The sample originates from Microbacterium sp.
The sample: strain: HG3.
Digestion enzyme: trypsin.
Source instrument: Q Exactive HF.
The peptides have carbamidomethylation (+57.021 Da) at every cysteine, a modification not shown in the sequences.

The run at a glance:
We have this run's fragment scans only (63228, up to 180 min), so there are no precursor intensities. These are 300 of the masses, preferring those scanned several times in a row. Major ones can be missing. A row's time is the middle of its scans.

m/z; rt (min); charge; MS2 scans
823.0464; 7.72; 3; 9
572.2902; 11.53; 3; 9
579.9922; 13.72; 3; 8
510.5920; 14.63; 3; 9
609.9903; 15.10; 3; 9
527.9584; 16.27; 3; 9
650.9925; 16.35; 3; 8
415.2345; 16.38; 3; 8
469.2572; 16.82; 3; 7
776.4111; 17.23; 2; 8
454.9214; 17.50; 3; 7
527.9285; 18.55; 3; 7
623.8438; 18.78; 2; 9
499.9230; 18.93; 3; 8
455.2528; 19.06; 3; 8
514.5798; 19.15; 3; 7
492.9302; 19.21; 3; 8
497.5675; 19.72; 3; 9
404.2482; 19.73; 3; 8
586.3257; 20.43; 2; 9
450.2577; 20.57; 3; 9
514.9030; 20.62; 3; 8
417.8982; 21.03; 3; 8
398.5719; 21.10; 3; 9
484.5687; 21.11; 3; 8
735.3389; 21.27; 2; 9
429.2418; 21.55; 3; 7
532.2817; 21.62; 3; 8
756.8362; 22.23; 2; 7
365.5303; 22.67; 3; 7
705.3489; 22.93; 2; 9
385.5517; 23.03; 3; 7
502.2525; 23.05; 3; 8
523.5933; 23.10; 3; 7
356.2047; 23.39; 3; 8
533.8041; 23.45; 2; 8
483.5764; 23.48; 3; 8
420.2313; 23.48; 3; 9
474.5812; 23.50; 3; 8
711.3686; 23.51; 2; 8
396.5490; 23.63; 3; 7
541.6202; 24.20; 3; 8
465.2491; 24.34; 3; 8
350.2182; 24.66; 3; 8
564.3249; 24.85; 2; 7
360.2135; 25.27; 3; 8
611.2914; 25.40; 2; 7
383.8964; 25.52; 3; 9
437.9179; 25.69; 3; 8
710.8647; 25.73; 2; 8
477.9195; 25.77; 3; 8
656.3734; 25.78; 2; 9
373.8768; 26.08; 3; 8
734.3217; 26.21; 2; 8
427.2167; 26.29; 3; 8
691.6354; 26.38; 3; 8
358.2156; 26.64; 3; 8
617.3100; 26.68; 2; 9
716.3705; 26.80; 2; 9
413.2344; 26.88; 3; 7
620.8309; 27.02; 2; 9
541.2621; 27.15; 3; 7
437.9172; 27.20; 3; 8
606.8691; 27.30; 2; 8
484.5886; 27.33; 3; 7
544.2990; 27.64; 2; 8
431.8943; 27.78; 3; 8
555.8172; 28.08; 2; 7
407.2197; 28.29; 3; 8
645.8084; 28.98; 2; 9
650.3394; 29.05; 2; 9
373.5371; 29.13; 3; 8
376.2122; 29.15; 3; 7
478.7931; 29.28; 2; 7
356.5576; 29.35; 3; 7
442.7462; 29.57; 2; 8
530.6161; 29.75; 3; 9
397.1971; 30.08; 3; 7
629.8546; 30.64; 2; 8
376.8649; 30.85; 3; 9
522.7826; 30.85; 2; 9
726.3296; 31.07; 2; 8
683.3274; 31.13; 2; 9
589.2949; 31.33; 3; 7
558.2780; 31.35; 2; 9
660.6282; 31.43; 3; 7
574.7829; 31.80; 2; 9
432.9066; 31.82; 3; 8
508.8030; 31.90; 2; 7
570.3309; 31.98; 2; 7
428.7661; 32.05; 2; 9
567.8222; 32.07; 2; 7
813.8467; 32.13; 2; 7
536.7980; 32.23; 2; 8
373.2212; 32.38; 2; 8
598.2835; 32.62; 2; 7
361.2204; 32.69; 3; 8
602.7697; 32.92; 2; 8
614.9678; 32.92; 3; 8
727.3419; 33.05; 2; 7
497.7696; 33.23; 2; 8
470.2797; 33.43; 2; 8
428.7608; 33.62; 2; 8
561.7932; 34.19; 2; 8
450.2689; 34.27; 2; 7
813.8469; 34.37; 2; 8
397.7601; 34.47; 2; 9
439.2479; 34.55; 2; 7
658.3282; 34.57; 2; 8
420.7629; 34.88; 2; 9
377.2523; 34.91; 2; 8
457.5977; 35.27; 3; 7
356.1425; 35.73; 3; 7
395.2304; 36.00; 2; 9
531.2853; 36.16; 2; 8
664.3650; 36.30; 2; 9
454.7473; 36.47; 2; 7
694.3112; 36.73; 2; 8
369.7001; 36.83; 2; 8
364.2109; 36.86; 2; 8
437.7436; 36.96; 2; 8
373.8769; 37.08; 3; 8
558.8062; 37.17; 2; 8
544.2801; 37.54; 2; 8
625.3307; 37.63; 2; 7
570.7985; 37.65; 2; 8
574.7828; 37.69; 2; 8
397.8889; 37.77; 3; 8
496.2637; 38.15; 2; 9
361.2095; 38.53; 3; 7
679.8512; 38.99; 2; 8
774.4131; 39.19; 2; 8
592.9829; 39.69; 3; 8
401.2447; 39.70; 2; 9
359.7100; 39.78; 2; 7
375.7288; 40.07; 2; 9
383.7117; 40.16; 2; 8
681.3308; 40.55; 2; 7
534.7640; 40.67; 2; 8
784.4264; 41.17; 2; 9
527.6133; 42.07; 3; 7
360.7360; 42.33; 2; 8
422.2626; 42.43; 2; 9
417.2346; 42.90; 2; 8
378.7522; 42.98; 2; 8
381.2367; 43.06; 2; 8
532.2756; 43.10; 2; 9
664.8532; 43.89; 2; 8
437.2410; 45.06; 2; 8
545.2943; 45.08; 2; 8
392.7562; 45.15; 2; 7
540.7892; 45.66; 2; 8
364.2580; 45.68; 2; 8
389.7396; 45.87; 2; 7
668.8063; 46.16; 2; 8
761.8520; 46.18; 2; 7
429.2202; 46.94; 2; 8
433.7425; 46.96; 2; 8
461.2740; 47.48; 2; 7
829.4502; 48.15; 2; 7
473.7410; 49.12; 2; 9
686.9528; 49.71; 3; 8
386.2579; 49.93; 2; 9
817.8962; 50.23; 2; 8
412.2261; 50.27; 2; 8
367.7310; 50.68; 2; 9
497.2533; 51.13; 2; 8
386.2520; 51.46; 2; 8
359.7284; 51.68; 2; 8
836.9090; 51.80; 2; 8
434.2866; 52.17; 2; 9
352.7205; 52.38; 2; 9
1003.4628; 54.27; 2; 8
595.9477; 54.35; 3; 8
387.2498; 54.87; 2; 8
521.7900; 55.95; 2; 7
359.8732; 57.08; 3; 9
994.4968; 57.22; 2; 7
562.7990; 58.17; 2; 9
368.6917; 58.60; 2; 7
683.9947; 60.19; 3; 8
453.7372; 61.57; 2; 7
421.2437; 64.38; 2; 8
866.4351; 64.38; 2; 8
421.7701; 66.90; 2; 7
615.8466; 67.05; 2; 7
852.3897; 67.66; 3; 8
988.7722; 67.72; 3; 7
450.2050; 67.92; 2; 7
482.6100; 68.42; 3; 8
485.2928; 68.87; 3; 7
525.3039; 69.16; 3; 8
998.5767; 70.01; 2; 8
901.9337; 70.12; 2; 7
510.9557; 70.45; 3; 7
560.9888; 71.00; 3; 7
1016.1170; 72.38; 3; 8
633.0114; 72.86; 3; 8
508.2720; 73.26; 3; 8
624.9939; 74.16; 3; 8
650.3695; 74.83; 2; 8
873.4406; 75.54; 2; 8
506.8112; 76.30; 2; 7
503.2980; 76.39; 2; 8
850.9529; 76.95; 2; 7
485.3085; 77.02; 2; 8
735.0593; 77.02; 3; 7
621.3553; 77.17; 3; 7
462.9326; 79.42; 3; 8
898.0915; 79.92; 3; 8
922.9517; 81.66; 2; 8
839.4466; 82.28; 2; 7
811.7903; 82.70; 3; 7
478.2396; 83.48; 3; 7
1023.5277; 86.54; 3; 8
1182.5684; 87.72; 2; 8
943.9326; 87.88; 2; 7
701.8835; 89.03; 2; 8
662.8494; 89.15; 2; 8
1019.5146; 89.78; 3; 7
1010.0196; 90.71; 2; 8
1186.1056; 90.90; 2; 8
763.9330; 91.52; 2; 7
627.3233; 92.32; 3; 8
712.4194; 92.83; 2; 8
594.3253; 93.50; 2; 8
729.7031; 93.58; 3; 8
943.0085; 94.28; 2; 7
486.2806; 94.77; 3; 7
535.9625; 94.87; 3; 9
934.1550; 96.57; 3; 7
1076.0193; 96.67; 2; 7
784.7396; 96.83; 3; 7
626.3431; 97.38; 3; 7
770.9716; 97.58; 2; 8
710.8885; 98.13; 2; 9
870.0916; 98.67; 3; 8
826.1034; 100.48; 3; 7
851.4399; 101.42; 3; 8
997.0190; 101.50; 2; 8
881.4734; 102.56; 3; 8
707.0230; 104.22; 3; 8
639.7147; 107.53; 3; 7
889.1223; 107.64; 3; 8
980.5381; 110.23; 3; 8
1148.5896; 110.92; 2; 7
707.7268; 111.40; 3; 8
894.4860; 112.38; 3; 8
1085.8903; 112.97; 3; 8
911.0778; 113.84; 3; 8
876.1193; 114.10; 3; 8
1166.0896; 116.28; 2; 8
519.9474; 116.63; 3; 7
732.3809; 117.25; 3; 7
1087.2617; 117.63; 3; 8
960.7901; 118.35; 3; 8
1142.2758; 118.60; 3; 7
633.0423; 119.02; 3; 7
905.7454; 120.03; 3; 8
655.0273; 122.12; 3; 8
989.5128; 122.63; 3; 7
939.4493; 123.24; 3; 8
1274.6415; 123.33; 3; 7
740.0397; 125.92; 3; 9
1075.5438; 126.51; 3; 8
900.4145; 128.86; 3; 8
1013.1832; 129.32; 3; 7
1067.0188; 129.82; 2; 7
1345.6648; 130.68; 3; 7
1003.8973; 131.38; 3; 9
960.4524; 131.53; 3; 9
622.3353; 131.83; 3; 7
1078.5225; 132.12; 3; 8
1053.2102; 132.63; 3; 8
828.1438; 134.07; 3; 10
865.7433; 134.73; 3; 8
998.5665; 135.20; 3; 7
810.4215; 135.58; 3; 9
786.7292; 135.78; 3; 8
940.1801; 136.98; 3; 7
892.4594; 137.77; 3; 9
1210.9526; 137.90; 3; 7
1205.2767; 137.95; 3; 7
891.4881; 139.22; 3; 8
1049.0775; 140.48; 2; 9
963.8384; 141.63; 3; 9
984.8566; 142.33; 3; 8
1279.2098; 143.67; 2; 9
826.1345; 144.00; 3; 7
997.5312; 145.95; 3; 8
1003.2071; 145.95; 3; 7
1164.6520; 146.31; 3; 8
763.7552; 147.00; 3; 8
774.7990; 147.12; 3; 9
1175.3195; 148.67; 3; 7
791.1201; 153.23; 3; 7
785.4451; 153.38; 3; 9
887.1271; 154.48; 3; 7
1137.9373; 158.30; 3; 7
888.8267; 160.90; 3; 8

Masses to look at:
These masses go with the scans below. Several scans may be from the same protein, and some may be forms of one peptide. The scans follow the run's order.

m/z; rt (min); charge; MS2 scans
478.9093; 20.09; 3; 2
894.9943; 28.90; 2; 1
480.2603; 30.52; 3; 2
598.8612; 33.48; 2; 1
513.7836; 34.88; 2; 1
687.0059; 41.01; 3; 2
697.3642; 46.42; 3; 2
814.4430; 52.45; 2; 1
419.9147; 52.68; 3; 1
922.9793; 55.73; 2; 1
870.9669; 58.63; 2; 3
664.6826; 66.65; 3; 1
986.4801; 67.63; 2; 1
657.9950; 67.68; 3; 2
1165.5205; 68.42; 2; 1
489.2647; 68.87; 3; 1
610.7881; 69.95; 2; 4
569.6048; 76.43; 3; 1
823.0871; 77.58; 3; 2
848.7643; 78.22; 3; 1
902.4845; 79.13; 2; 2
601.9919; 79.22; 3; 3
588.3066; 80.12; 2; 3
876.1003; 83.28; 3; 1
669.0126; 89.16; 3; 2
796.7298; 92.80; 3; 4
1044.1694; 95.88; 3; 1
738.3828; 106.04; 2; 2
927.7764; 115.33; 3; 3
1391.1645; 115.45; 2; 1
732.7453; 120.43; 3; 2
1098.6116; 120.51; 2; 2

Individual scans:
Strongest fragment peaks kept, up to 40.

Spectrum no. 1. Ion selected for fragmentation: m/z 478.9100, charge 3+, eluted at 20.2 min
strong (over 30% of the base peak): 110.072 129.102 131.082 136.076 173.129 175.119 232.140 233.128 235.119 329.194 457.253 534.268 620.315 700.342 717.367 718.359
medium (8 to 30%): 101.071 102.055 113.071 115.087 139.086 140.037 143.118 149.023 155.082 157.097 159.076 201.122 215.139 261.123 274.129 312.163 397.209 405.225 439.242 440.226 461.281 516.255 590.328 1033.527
Fragment matches:
- y1 +R, 175.119
- y2 +G, 232.140
- y3 +P, 329.194
- y4 +Q, 457.253
- y5 +Y, 620.315
- y6 +P, 717.367
- b2 +HP, 235.119
- b4 +GL, 405.225
- b5 +E, 534.268
- b7 +PS, 718.359
- y3-NH3, 312.163
- y4-H2O, 439.242
- y4-NH3, 440.226
- b3-H2O, 274.129
- b5-H2O, 516.255
- b7-H2O, 700.342
- PG internal, 155.082
- PY-CO internal, 233.128
- PY internal, 261.123
- PGLE internal, 397.209
- imm Q, 101.071
- imm E, 102.055
- imm H, 110.072
- imm Y, 136.076
Assignment: HPGLEPSPYQPGR, very strong

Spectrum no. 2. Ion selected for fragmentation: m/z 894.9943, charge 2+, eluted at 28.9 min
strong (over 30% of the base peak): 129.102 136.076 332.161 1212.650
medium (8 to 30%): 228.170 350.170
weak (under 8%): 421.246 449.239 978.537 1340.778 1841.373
Fragment matches:
- y9, 978.537
- y11 +PH, 1212.650
- b3 +VSY, 350.170
- b4 +V, 449.239
- b3-H2O, 332.161
- a4, 421.246
- VK internal, 228.170
- imm Y, 136.076
Assignment: VSYVKPHGALYNTIAR, strong

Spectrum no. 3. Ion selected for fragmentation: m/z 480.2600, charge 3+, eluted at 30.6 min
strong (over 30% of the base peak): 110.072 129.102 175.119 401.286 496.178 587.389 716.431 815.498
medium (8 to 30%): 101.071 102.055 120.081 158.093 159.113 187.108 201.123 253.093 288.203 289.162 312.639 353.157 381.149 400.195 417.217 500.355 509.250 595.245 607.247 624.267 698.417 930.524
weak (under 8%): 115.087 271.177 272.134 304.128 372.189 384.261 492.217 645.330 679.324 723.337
Fragment matches:
- y1 +R, 175.119
- y2 +L, 288.203
- y3 +L, 401.286
- y4 +V, 500.355
- y5 +S, 587.389
- y6 +E, 716.431
- y7 +V, 815.498
- y8 +D, 930.524
- b4, 372.189
- b5 +H, 509.250
- b6 +D, 624.267
- b6^2, 312.639
- b7 +V, 723.337
- y1-NH3, 158.093
- y2-NH3, 271.177
- y3-NH3, 384.261
- y6-H2O, 698.417
- b5-NH3, 492.217
- b6-NH3, 607.247
- b6-NH3^2, 304.128
- SV-CO internal, 159.113
- SV internal, 187.108
- DH internal, 253.093
- GADH internal, 381.149
- imm E, 102.055
- imm H, 110.072
Assignment: KGADHDVESVLLR, very strong

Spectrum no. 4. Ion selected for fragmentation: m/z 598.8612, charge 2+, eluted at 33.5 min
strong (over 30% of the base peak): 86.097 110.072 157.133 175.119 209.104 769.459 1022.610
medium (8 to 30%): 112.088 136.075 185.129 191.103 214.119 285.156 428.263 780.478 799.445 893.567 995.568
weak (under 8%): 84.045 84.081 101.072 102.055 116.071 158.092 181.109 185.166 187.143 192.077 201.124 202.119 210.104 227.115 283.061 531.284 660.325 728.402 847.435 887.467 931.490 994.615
Fragment matches:
- y1 +R, 175.119
- y7, 769.459
- b2 +AL, 185.129
- b4 +SR, 428.263
- b8, 780.478
- b9 +L, 893.567
- b10 +E, 1022.610
- y1-NH3, 158.092
- y9-NH3, 995.568
- a2, 157.133
- LS internal, 201.124
- imm E-H2O, 84.045
- imm L/I, 86.097
- imm E, 102.055
- imm R-NH3, 112.088
Assignment: ALSRPLAALER, very strong

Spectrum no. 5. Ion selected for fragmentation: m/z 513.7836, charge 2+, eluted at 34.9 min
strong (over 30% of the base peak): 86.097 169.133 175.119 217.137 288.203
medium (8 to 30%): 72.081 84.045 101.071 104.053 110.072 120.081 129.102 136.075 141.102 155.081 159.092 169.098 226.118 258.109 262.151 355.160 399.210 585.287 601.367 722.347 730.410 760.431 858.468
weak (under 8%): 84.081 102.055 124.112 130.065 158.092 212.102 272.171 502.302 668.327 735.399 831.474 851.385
Fragment matches:
- y1 +R, 175.119
- y2 +I, 288.203
- y4 +VD, 502.302
- y5 +V, 601.367
- y6 +E, 730.410
- y8 +GA, 858.468
- b2 +AP, 169.098
- b3 +G, 226.118
- y1-NH3, 158.092
- a2, 141.102
- PG internal, 155.081
- GAE internal, 258.109
- PGAE internal, 355.160
- imm V, 72.081
- imm E-H2O, 84.045
- imm L/I, 86.097
- imm E, 102.055
Assignment: APGAEVVDIR, very strong

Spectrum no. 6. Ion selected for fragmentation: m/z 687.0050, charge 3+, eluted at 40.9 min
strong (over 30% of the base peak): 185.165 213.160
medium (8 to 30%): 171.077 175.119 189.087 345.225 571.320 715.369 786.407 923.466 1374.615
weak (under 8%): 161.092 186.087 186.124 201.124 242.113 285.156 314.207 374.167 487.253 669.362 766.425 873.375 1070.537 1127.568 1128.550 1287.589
Fragment matches:
- y1 +R, 175.119
- y3 +GI, 345.225
- y5 +PE, 571.320
- y7 +GS, 715.369
- y8 +A, 786.407
- y9 +H, 923.466
- y10 +F, 1070.537
- y11 +G, 1127.568
- y12 +C, 1287.589
- y13 +S, 1374.615
- b2 +LV, 213.160
- b3 +T, 314.207
- a2, 185.165
- TS-CO internal, 161.092
- TS-H2O internal, 171.077
- AN internal, 186.087
- TS internal, 189.087
- VT internal, 201.124
- GSP internal, 242.113
- ANV internal, 285.156
- TSAN internal, 374.167
Assignment: LVTSANVSCGFHAGSPEGIR, very strong

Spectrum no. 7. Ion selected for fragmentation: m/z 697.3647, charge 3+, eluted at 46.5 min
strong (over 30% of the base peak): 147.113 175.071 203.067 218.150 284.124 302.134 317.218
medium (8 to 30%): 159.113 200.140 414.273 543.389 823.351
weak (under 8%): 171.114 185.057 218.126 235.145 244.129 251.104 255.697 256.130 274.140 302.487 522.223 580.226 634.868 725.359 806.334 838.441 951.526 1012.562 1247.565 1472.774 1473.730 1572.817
Fragment matches:
- y1 +K, 147.113
- y2 +A, 218.150
- y3 +V, 317.218
- y3^2, 159.113
- y5 +LI, 543.389
- y10, 1012.562
- b2 +DS, 203.067
- b3 +V, 302.134
- b5 +YD, 580.226
- b7 +KD, 823.351
- y2-H2O, 200.140
- b2-H2O, 185.057
- b3-H2O, 284.124
- a2, 175.071
- a3, 274.140
- VA internal, 171.114
- DK internal, 244.129
- YDKD internal, 522.223
Assignment: DSVYDKDVRPGEADLIVAK, very strong

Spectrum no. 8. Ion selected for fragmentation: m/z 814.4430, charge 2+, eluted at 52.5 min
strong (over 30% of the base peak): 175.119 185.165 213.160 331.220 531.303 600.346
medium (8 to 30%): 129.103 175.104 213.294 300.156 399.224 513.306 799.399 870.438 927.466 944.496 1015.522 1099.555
Fragment matches:
- y1 +R, 175.119
- y2 +R, 331.220
- y4 +AE, 531.303
- y9, 944.496
- y10 +A, 1015.522
- b2 +VL, 213.160
- b4 +AD, 399.224
- y7-NH3, 799.399
- y8-NH3, 870.438
- y9-NH3, 927.466
- y11-NH3, 1099.555
- a2, 185.165
- LAD internal, 300.156
Assignment: VLADLTAGAVADAERR, strong

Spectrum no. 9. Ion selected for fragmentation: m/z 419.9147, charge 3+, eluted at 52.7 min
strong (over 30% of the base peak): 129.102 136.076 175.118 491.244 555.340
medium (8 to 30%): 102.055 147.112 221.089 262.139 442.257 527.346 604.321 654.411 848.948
Fragment matches:
- y1 +K, 147.112
- y2 +D, 262.139
- y5 +TGA, 491.244
- y6 +L, 604.321
- b3 +RVW, 442.257
- b4 +L, 555.340
- b5 +V, 654.411
- y1-H2O, 129.102
- a4, 527.346
Assignment: RVWLVLTGADK, very strong

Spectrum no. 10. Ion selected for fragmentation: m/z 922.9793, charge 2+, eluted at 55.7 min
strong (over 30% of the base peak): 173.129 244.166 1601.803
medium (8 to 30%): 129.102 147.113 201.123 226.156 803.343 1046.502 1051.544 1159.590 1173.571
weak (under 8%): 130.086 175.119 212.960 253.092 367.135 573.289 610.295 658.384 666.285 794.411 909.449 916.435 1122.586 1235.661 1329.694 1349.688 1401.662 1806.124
Fragment matches:
- y1 +K, 147.113
- y2 +P, 244.166
- y6, 610.295
- y8 +AI, 794.411
- y9 +D, 909.449
- y10 +H, 1046.502
- y11 +L, 1159.590
- y13 +GL, 1329.694
- b2 +TV, 201.123
- b6, 573.289
- b10, 1051.544
- b11 +A, 1122.586
- b12 +I, 1235.661
- b14 +GG, 1349.688
- b16 +HD, 1601.803
- y1-H2O, 129.102
- y1-NH3, 130.086
- y2-H2O, 226.156
- a2, 173.129
- HD internal, 253.092
- GGHD internal, 367.135
Assignment: TVLDSGLLHDAIGGHDPK, very strong

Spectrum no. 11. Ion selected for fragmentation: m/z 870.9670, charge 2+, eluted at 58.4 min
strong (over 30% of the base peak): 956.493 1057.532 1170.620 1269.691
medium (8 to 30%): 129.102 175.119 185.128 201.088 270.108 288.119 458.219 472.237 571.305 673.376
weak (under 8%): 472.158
Fragment matches:
- y1 +R, 175.119
- y5, 673.376
- y8 +PAD, 956.493
- y9 +T, 1057.532
- y10 +L, 1170.620
- y11 +V, 1269.691
- b2 +IA, 185.128
- b5 +ESA, 472.237
- b6 +V, 571.305
- y3-NH3, 458.219
- AE internal, 201.088
- AES-H2O internal, 270.108
- AES internal, 288.119
Assignment: IAESAVLTPADVVHYR, strong

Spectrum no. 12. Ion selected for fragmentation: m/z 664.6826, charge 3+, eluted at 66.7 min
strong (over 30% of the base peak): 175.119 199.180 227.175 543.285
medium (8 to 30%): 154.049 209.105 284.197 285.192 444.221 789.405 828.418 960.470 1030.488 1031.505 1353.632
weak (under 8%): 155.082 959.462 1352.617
Fragment matches:
- y1 +R, 175.119
- y4 +GPD, 444.221
- y5 +V, 543.285
- y8 +GID, 828.418
- y9 +M, 959.462
- y10 +A, 1030.488
- y14, 1352.617
- b2 +LL, 227.175
- b3 +G, 284.197
- a2, 199.180
- GP internal, 155.082
- AH internal, 209.105
- y14 13C, 1353.632
Assignment: LLGAATLGGAHAMGIDVGPDR, strong

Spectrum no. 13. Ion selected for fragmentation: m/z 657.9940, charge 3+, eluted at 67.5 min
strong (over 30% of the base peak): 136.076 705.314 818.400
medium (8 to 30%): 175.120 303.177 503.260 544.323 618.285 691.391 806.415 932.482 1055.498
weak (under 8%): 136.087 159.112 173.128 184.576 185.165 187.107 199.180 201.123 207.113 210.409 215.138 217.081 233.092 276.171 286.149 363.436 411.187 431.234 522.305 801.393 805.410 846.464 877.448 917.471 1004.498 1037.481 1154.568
Fragment matches:
- y1 +R, 175.120
- y2 +Q, 303.177
- y4 +AE, 503.260
- y5 +D, 618.285
- y6 +S, 705.314
- y7 +L, 818.400
- y8 +V, 917.471
- y9 +S, 1004.498
- b2 +FK, 276.171
- b7, 805.410
- b9 +YS, 1055.498
- b10 +V, 1154.568
- y2-NH3, 286.149
- b9-H2O, 1037.481
- SV-CO internal, 159.112
- IS-CO internal, 173.128
- SV internal, 187.107
- IS internal, 201.123
- SE internal, 217.081
- imm Y, 136.076
Assignment: FKEISEAYSVLSDAEQR, very strong

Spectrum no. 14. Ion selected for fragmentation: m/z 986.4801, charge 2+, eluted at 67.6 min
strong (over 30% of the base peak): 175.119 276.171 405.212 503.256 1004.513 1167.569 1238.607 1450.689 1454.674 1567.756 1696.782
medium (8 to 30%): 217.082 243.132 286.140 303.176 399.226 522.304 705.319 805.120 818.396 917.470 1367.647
The same neutral mass as scan 13, at another charge and at about the same time. Shared peaks include scan 13's b2, y1, y2, y4, y6, y7, y8 and y9.
Fragment matches:
- y1 +R, 175.119
- y2 +Q, 303.176
- y4 +AE, 503.256
- y6 +SD, 705.319
- y7 +L, 818.396
- y8 +V, 917.470
- y9 +S, 1004.513
- y10 +Y, 1167.569
- y11 +A, 1238.607
- y12 +E, 1367.647
- y13 +S, 1454.674
- y14 +I, 1567.756
- y15 +E, 1696.782
- b2 +FK, 276.171
- b3 +E, 405.212
- SE internal, 217.082
- EI internal, 243.132
Assignment: FKEISEAYSVLSDAEQR, strong

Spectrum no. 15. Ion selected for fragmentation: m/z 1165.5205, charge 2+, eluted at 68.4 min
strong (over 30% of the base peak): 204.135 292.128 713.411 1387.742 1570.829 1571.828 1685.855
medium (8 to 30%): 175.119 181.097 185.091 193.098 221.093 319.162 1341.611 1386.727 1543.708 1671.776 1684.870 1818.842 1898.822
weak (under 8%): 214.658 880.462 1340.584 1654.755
Fragment matches: none made
Assignment: unknown

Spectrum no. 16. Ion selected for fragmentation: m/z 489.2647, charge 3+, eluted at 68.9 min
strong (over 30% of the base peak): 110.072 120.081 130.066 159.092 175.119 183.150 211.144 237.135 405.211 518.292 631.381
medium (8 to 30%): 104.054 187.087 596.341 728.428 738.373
Fragment matches:
- y1 +R, 175.119
- y3 +TE, 405.211
- y4 +L, 518.292
- y5 +L, 631.381
- y6 +P, 728.428
- b2 +VH, 237.135
- PL-CO internal, 183.150
- PL internal, 211.144
- imm H, 110.072
- imm W, 159.092
Assignment: VHIDSWPLLTER, very strong

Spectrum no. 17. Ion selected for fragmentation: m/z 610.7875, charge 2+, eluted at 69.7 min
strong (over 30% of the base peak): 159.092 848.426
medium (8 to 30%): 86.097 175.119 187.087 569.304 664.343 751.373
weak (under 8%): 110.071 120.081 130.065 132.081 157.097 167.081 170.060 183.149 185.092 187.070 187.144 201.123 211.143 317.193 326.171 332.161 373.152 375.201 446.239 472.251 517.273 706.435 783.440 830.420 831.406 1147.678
Fragment matches:
- y1 +R, 175.119
- y3 +AA, 317.193
- y4 +E, 446.239
- y5 +A, 517.273
- y6 +F, 664.343
- y7 +S, 751.373
- y8 +P, 848.426
- b2 +DA, 187.070
- b3 +W, 373.152
- y8-H2O, 830.420
- y8-NH3, 831.406
- PS-CO internal, 157.097
- PS-H2O internal, 167.081
- PS internal, 185.092
- PSF internal, 332.161
- imm F, 120.081
- imm W, 159.092
Assignment: DAWPSFAEAAR, very strong

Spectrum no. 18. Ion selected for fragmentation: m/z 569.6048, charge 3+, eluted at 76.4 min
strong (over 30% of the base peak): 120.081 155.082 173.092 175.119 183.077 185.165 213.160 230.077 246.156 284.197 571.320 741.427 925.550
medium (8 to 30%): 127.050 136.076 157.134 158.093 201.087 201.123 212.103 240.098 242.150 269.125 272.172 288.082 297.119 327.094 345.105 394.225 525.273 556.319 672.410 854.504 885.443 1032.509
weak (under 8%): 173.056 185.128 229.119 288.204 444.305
Fragment matches:
- y1 +R, 175.119
- y2 +L, 288.204
- y3 +R, 444.305
- y5 +VE, 672.410
- y6^2 +D, 394.225
- y8^2 +FD, 525.273
- b2 +EA, 201.087
- y1-NH3, 158.093
- y4-NH3, 556.319
- y7-NH3, 885.443
- y8-NH3, 1032.509
- b2-H2O, 183.077
- b3-H2O, 240.098
- b4-H2O, 297.119
- a2, 173.092
- GGD internal, 230.077
- GDD internal, 288.082
- GGDD internal, 345.105
- imm F, 120.081
Assignment: EAGGDDLFDDVERLR, very strong
Another precursor seems to contribute: IVALGLPIDAR, 2+, precursor 569.35. Ions: b2 213.160, y2 246.156, b3 284.197, y5 571.320, y7 741.427, y9 925.550

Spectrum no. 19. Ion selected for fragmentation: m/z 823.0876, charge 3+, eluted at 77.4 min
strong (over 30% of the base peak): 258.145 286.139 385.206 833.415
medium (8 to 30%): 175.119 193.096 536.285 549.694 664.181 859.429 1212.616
Fragment matches:
- y1 +R, 175.119
- y4 +PYT, 536.285
- y7 +PAE, 833.415
- y10 +LHE, 1212.616
- b3 +DGL, 286.139
- b4 +V, 385.206
- a3, 258.145
Assignment: DGLVVESGTVAQVLHEPAEPYTR, strong

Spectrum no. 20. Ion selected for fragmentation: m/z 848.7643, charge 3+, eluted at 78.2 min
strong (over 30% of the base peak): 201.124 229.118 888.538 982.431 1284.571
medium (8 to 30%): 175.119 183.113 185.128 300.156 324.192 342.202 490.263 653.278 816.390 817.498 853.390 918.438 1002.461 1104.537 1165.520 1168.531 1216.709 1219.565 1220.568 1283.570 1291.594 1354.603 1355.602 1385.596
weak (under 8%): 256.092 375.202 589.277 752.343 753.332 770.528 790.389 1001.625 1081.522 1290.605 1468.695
Fragment matches:
- y5, 490.263
- y7 +YY, 816.390
- y9 +DA, 1002.461
- y10 +Y, 1165.520
- y12 +GY, 1385.596
- y20^2, 1081.522
- b7, 817.498
- b8 +A, 888.538
- b9 +L, 1001.625
- b12 +SAG, 1216.709
Assignment: RIILGTYALSAGYYDAYYGSAQK, strong
Another precursor seems to contribute: EVIADSVETVM[Oxidation]MAER, 2+, precursor 848.40. Ions: y1 175.119, b2 229.118, b3 342.202, y3 375.202, y5 653.278, y6 752.343, y7 853.390, y8 982.431, y11 1283.570, y12 1354.603

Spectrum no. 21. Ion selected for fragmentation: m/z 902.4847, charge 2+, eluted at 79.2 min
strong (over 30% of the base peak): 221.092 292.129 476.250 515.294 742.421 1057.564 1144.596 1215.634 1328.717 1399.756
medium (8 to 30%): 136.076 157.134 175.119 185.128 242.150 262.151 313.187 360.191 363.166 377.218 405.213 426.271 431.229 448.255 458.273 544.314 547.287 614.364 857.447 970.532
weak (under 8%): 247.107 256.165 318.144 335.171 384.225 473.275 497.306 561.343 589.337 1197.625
Fragment matches:
- y1 +R, 175.119
- y2 +S, 262.151
- y4 +PV, 458.273
- y5 +G, 515.294
- y6 +V, 614.364
- y7 +Q, 742.421
- y8 +D, 857.447
- y9 +L, 970.532
- y10 +S, 1057.564
- y11 +S, 1144.596
- y12 +A, 1215.634
- y13 +L, 1328.717
- y14 +A, 1399.756
- b2 +YG, 221.092
- b3 +A, 292.129
- b4 +I, 405.213
- b5 +A, 476.250
- b6 +L, 589.337
- y12-H2O, 1197.625
- a4, 377.218
- a5, 448.255
- a6, 561.343
- AI-CO internal, 157.134
- AI internal, 185.128
- GAI internal, 242.150
- AIA internal, 256.165
- GAIA internal, 313.187
- imm Y, 136.076
Assignment: YGAIALASSLDQVGPVSR, very strong

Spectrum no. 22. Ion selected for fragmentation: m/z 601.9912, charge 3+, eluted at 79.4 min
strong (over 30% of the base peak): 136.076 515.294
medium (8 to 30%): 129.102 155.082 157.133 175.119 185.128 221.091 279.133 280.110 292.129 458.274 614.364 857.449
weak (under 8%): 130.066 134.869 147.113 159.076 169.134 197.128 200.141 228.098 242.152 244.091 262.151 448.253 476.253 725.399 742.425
The same neutral mass as scan 21, at another charge and at about the same time. Shared peaks include that scan's b5, y1, y2, y4, y5, y6, y7 and y8.
Fragment matches:
- y1 +R, 175.119
- y2 +S, 262.151
- y4 +PV, 458.274
- y5 +G, 515.294
- y6 +V, 614.364
- y7 +Q, 742.425
- y8 +D, 857.449
- b2 +YG, 221.091
- b3 +A, 292.129
- b5 +IA, 476.253
- y7-NH3, 725.399
- a5, 448.253
- GP internal, 155.082
- AI-CO internal, 157.133
- AS internal, 159.076
- PV-CO internal, 169.134
- AI internal, 185.128
- PV internal, 197.128
- GAI internal, 242.152
- DQ internal, 244.091
- imm Y, 136.076
Assignment: YGAIALASSLDQVGPVSR, very strong

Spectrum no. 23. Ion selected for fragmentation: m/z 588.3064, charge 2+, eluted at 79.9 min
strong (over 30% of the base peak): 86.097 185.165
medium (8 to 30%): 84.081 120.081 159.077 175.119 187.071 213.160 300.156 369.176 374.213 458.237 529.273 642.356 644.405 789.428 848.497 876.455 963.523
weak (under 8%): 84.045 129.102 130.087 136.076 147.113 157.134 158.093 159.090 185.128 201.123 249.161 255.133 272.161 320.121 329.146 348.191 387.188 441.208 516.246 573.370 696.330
Fragment matches:
- y1 +R, 175.119
- y4 +PAD, 458.237
- y5 +A, 529.273
- y6 +L, 642.356
- y7 +F, 789.428
- y8 +S, 876.455
- b2 +DA, 187.071
- b3 +L, 300.156
- b4 +S, 387.188
- y1-NH3, 158.093
- y4-NH3, 441.208
- b4-H2O, 369.176
- b5-H2O, 516.246
- a2, 159.077
- a3, 272.161
- AL-CO internal, 157.134
- AL internal, 185.128
- LS internal, 201.123
- LSF internal, 348.191
- imm L/I, 86.097
- imm F, 120.081
Assignment: DALSFLAPADR, very strong

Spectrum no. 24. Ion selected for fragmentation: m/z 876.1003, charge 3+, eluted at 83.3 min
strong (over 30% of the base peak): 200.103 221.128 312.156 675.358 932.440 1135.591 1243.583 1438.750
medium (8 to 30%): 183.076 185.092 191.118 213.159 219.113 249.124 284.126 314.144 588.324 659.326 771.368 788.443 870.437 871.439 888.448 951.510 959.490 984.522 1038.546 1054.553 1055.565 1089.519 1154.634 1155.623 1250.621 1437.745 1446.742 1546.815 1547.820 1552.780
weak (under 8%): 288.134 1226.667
Fragment matches:
- y4, 588.324
- y5 +S, 675.358
- y6 +L, 788.443
- y7 +Y, 951.510
- y8 +S, 1038.546
- y9 +P, 1135.591
- y10 +D, 1250.621
- y12 +PV, 1446.742
- b2 +FT, 249.124
- a2, 221.128
- PS internal, 185.092
- PVD internal, 312.156
Assignment: FTPGPGVGGHCLPVDPSYLSWQVR, strong

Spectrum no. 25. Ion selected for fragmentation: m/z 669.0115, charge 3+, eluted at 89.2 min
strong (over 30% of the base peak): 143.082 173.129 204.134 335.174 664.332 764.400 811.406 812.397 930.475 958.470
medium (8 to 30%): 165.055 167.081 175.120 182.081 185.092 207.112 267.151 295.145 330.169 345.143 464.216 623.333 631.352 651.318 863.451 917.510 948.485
Fragment matches:
- y2 +GK, 204.134
- y3 +M, 335.174
- y4 +E, 464.216
- y6 +SL, 664.332
- y7 +F, 811.406
- y8 +F, 958.470
- b2 +AA, 143.082
- b7, 651.318
- b8 +L, 764.400
- b10 +PS, 948.485
- b10-H2O, 930.475
- PS-H2O internal, 167.081
- PS internal, 185.092
- FF-CO internal, 267.151
- FF internal, 295.145
Assignment: AASIGHNLPSVFFSLEMGK, very strong

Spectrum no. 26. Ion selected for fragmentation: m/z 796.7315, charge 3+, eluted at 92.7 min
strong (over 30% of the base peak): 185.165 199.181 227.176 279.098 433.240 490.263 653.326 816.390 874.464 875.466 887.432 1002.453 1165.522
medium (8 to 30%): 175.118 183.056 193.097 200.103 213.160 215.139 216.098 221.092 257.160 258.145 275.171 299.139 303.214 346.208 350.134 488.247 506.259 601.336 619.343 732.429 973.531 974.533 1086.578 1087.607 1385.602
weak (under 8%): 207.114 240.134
Against scan 20, this peptide measures about 156.10 Da lighter. The peaks in common include that scan's y5, y7, y9, y10 and y12. Moved by the same mass: that scan's b8 to 732.429 (b7 here).
Fragment matches:
- y2 +QK, 275.171
- y3 +A, 346.208
- y4 +S, 433.240
- y5 +G, 490.263
- y6 +Y, 653.326
- y7 +Y, 816.390
- y8 +A, 887.432
- y9 +D, 1002.453
- y10 +Y, 1165.522
- y12 +GY, 1385.602
- b2 +II, 227.176
- b7, 732.429
- y2-H2O, 257.160
- y2-NH3, 258.145
- a2, 199.181
- GY-CO internal, 193.097
- AQ internal, 200.103
- SAG internal, 216.098
- GY internal, 221.092
- YD internal, 279.098
- YDA internal, 350.134
Assignment: IILGTYALSAGYYDAYYGSAQK, very strong

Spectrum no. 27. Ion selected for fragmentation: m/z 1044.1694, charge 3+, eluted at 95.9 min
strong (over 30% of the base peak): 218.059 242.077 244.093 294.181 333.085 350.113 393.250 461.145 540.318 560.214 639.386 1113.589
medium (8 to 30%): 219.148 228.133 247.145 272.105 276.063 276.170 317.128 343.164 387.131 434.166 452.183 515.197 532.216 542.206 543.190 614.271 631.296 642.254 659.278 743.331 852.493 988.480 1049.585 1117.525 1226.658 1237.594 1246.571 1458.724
Fragment matches:
- y2 +FK, 294.181
- y3 +V, 393.250
- y4 +F, 540.318
- y5 +V, 639.386
- y7 +NV, 852.493
- y11, 1226.658
- b2 +GC, 218.059
- b3 +D, 333.085
- b4 +Q, 461.145
- b5 +V, 560.214
- b6 +V, 659.278
- b22^2, 1246.571
- y2-H2O, 276.170
- b5-H2O, 542.206
- b5-NH3, 543.190
- b6-NH3, 642.254
- a5, 532.216
- VF-CO internal, 219.148
- QV internal, 228.133
- DQ internal, 244.093
- VF internal, 247.145
- CD internal, 276.063
- DQV internal, 343.164
Assignment: GCDQVVFLNENRDVEELGGM[Oxidation]NVVFVFK, strong

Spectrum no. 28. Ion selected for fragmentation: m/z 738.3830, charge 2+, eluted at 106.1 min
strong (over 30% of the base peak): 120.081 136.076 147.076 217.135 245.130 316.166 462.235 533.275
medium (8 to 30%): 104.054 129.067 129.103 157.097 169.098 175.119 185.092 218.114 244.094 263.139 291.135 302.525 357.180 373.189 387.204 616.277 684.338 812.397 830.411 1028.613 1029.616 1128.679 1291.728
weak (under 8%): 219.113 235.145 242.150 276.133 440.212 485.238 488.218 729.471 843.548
Fragment matches:
- y2 +GA, 147.076
- y3 +A, 218.114
- y5 +PF, 462.235
- y6 +A, 533.275
- b2 +ML, 245.130
- b3 +Q, 373.189
- b4 +D, 488.218
- b6 +AG, 616.277
- b8 +IT, 830.411
- y2-H2O, 129.067
- b8-H2O, 812.397
- a2, 217.135
- AP internal, 169.098
- FA internal, 219.113
- LQ internal, 242.150
- QD internal, 244.094
- FAG internal, 276.133
- APF internal, 316.166
- LQD internal, 357.180
- APFA internal, 387.204
- imm M, 104.054
- imm F, 120.081
Assignment: MLQDAGITIAPFAGA, very strong

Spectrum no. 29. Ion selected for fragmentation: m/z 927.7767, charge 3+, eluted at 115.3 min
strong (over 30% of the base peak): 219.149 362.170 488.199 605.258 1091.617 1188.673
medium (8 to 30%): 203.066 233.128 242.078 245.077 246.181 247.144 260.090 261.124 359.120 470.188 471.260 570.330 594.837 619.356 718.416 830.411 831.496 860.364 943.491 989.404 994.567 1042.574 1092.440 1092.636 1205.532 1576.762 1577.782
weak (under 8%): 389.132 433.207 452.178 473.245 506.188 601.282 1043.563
Fragment matches:
- y2 +VK, 246.181
- y5 +MEL, 619.356
- y6 +V, 718.416
- y7 +I, 831.496
- y8 +Y, 994.567
- y9 +P, 1091.617
- y10 +P, 1188.673
- y10^2, 594.837
- y14, 1576.762
- b2 +VF, 247.144
- b3 +D, 362.170
- b4 +A, 433.207
- b6 +GD, 605.258
- b11, 1092.440
- b12 +I, 1205.532
- a2, 219.149
- SD internal, 203.066
- PY-CO internal, 233.128
- DE internal, 245.077
- PY internal, 261.124
- DAGD internal, 359.120
- GSDE internal, 389.132
- PPYI internal, 471.260
- IVME internal, 473.245
- PSTSD internal, 488.199
- PPYIV internal, 570.330
- PSTSDI internal, 601.282
Assignment: VFDAGDPSTSDIGSDEPPYIVMELVK, very strong

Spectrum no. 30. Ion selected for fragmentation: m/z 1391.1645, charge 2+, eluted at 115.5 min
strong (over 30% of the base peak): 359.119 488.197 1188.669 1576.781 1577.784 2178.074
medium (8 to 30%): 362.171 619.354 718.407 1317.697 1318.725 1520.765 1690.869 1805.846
Same neutral mass as scan 29, in a different charge state and at about the same time. Recurring here: that scan's b3, y5, y6, y10 and y14.
Fragment matches:
- y5, 619.354
- y6 +V, 718.407
- y10, 1188.669
- y11 +E, 1317.697
- y14 +GSD, 1576.781
- b3 +VFD, 362.171
- DAGD internal, 359.119
- PSTSD internal, 488.197
- y14 13C, 1577.784
Assignment: VFDAGDPSTSDIGSDEPPYIVMELVK, weak

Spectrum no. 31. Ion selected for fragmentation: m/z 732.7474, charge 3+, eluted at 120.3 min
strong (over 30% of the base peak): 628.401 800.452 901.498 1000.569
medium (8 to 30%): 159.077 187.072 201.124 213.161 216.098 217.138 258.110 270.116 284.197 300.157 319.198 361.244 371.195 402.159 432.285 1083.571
Fragment matches:
- y3 +TLK, 361.244
- y4 +A, 432.285
- y6 +PV, 628.401
- y8 +GD, 800.452
- y9 +T, 901.498
- y10 +V, 1000.569
- b2 +SA, 159.077
- b3 +G, 216.098
- b5 +AD, 402.159
- b12, 1083.571
- AD internal, 187.072
- VT internal, 201.124
- VL internal, 213.161
- GEA internal, 258.110
- LIG internal, 284.197
- IGE internal, 300.157
- IGEA internal, 371.195
Assignment: SAGADVVLIGEALVTGDPVATLK, strong

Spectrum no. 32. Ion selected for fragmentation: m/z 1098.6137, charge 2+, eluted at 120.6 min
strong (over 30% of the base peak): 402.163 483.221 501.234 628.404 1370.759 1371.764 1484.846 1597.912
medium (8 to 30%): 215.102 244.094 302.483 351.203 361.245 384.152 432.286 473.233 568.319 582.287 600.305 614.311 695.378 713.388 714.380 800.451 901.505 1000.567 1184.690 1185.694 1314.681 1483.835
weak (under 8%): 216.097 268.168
The same neutral mass as scan 31, in a different charge state and at about the same time. The peaks in common include scan 31's b3, b5, y3, y4, y6, y8, y9 and y10.
Fragment matches:
- y3 +TLK, 361.245
- y4 +A, 432.286
- y6 +PV, 628.404
- y8 +GD, 800.451
- y9 +T, 901.505
- y10 +V, 1000.567
- y12 +AL, 1184.690
- y14 +GE, 1370.759
- y15 +I, 1483.835
- b3 +SAG, 216.097
- b5 +AD, 402.163
- b6 +V, 501.234
- b7 +V, 600.305
- b8 +L, 713.388
- b5-H2O, 384.152
- b6-H2O, 483.221
- b7-H2O, 582.287
- b8-H2O, 695.378
- a6, 473.233
- DV internal, 215.102
- GAD internal, 244.094
- PVA internal, 268.168
- y12 13C, 1185.694
- y14 13C, 1371.764
Assignment: SAGADVVLIGEALVTGDPVATLK, very strong

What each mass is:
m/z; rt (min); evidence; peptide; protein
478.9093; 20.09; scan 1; HPGLEPSPYQPGR; lgt
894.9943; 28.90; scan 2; VSYVKPHGALYNTIAR; pxpA
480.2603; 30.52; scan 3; KGADHDVESVLLR; -
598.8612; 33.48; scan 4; ALSRPLAALER; trpC1
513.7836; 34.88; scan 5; APGAEVVDIR; -
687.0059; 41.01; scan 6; LVTSANVSCGFHAGSPEGIR; pxpA
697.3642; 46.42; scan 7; DSVYDKDVRPGEADLIVAK; dnaB
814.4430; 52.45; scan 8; VLADLTAGAVADAERR; trpC1
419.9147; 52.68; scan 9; RVWLVLTGADK; -
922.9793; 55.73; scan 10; TVLDSGLLHDAIGGHDPK; gatA
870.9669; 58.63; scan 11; IAESAVLTPADVVHYR; trpC1
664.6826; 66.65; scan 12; LLGAATLGGAHAMGIDVGPDR; Amidohydrolase family protein (A0AAJ6AQK0)
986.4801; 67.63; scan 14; FKEISEAYSVLSDAEQR; -
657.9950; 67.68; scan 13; FKEISEAYSVLSDAEQR; -
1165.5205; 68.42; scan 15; no label; -
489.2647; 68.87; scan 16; VHIDSWPLLTER; -
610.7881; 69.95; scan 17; DAWPSFAEAAR; a variant or close relative of gatA
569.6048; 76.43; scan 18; EAGGDDLFDDVERLR; -
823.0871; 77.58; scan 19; DGLVVESGTVAQVLHEPAEPYTR; -
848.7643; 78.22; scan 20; RIILGTYALSAGYYDAYYGSAQK; gatA
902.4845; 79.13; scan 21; YGAIALASSLDQVGPVSR; gatA
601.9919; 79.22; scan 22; YGAIALASSLDQVGPVSR; gatA
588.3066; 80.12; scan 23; DALSFLAPADR; trpC1
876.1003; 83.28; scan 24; FTPGPGVGGHCLPVDPSYLSWQVR; -
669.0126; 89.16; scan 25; AASIGHNLPSVFFSLEMGK; dnaB
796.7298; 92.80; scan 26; IILGTYALSAGYYDAYYGSAQK; gatA
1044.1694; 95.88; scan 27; GCDQVVFLNENRDVEELGGM[Oxidation]NVVFVFK; -
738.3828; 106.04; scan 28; MLQDAGITIAPFAGA; pxpA
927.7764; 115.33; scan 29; VFDAGDPSTSDIGSDEPPYIVMELVK; -
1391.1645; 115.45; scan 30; VFDAGDPSTSDIGSDEPPYIVMELVK (uncertain); -
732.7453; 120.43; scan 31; SAGADVVLIGEALVTGDPVATLK; trpC1
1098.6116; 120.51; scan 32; SAGADVVLIGEALVTGDPVATLK; trpC1

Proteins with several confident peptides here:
- Scans 2, 6 and 28: 3 peptides of 5-oxoprolinase subunit A (pxpA, A0AAD3ZY45, Microbacterium maritypicum). These scans cover residues 28-47, 106-121 and 240-254 of its 255 residues.
- Scans 4, 8, 11, 23, 31 and 32: 5 peptides of indole-3-glycerol-phosphate synthase (trpC1, A0A4Y4B577, Microbacterium maritypicum). These scans cover residues 2-28, 38-48 and 214-252 of its 257 residues.
- Scans 7 and 25: 2 peptides of Replicative DNA helicase (dnaB, A0ACD4BBR4, Microbacterium maritypicum). These scans cover residues 227-245 and 399-417 of its 447 residues.
- Scans 10, 17, 20, 21, 22 and 26: 5 peptides of Glutamyl-tRNA(Gln) amidotransferase subunit A (gatA, A0AAD3X4W2, Microbacterium maritypicum) or of its close relatives.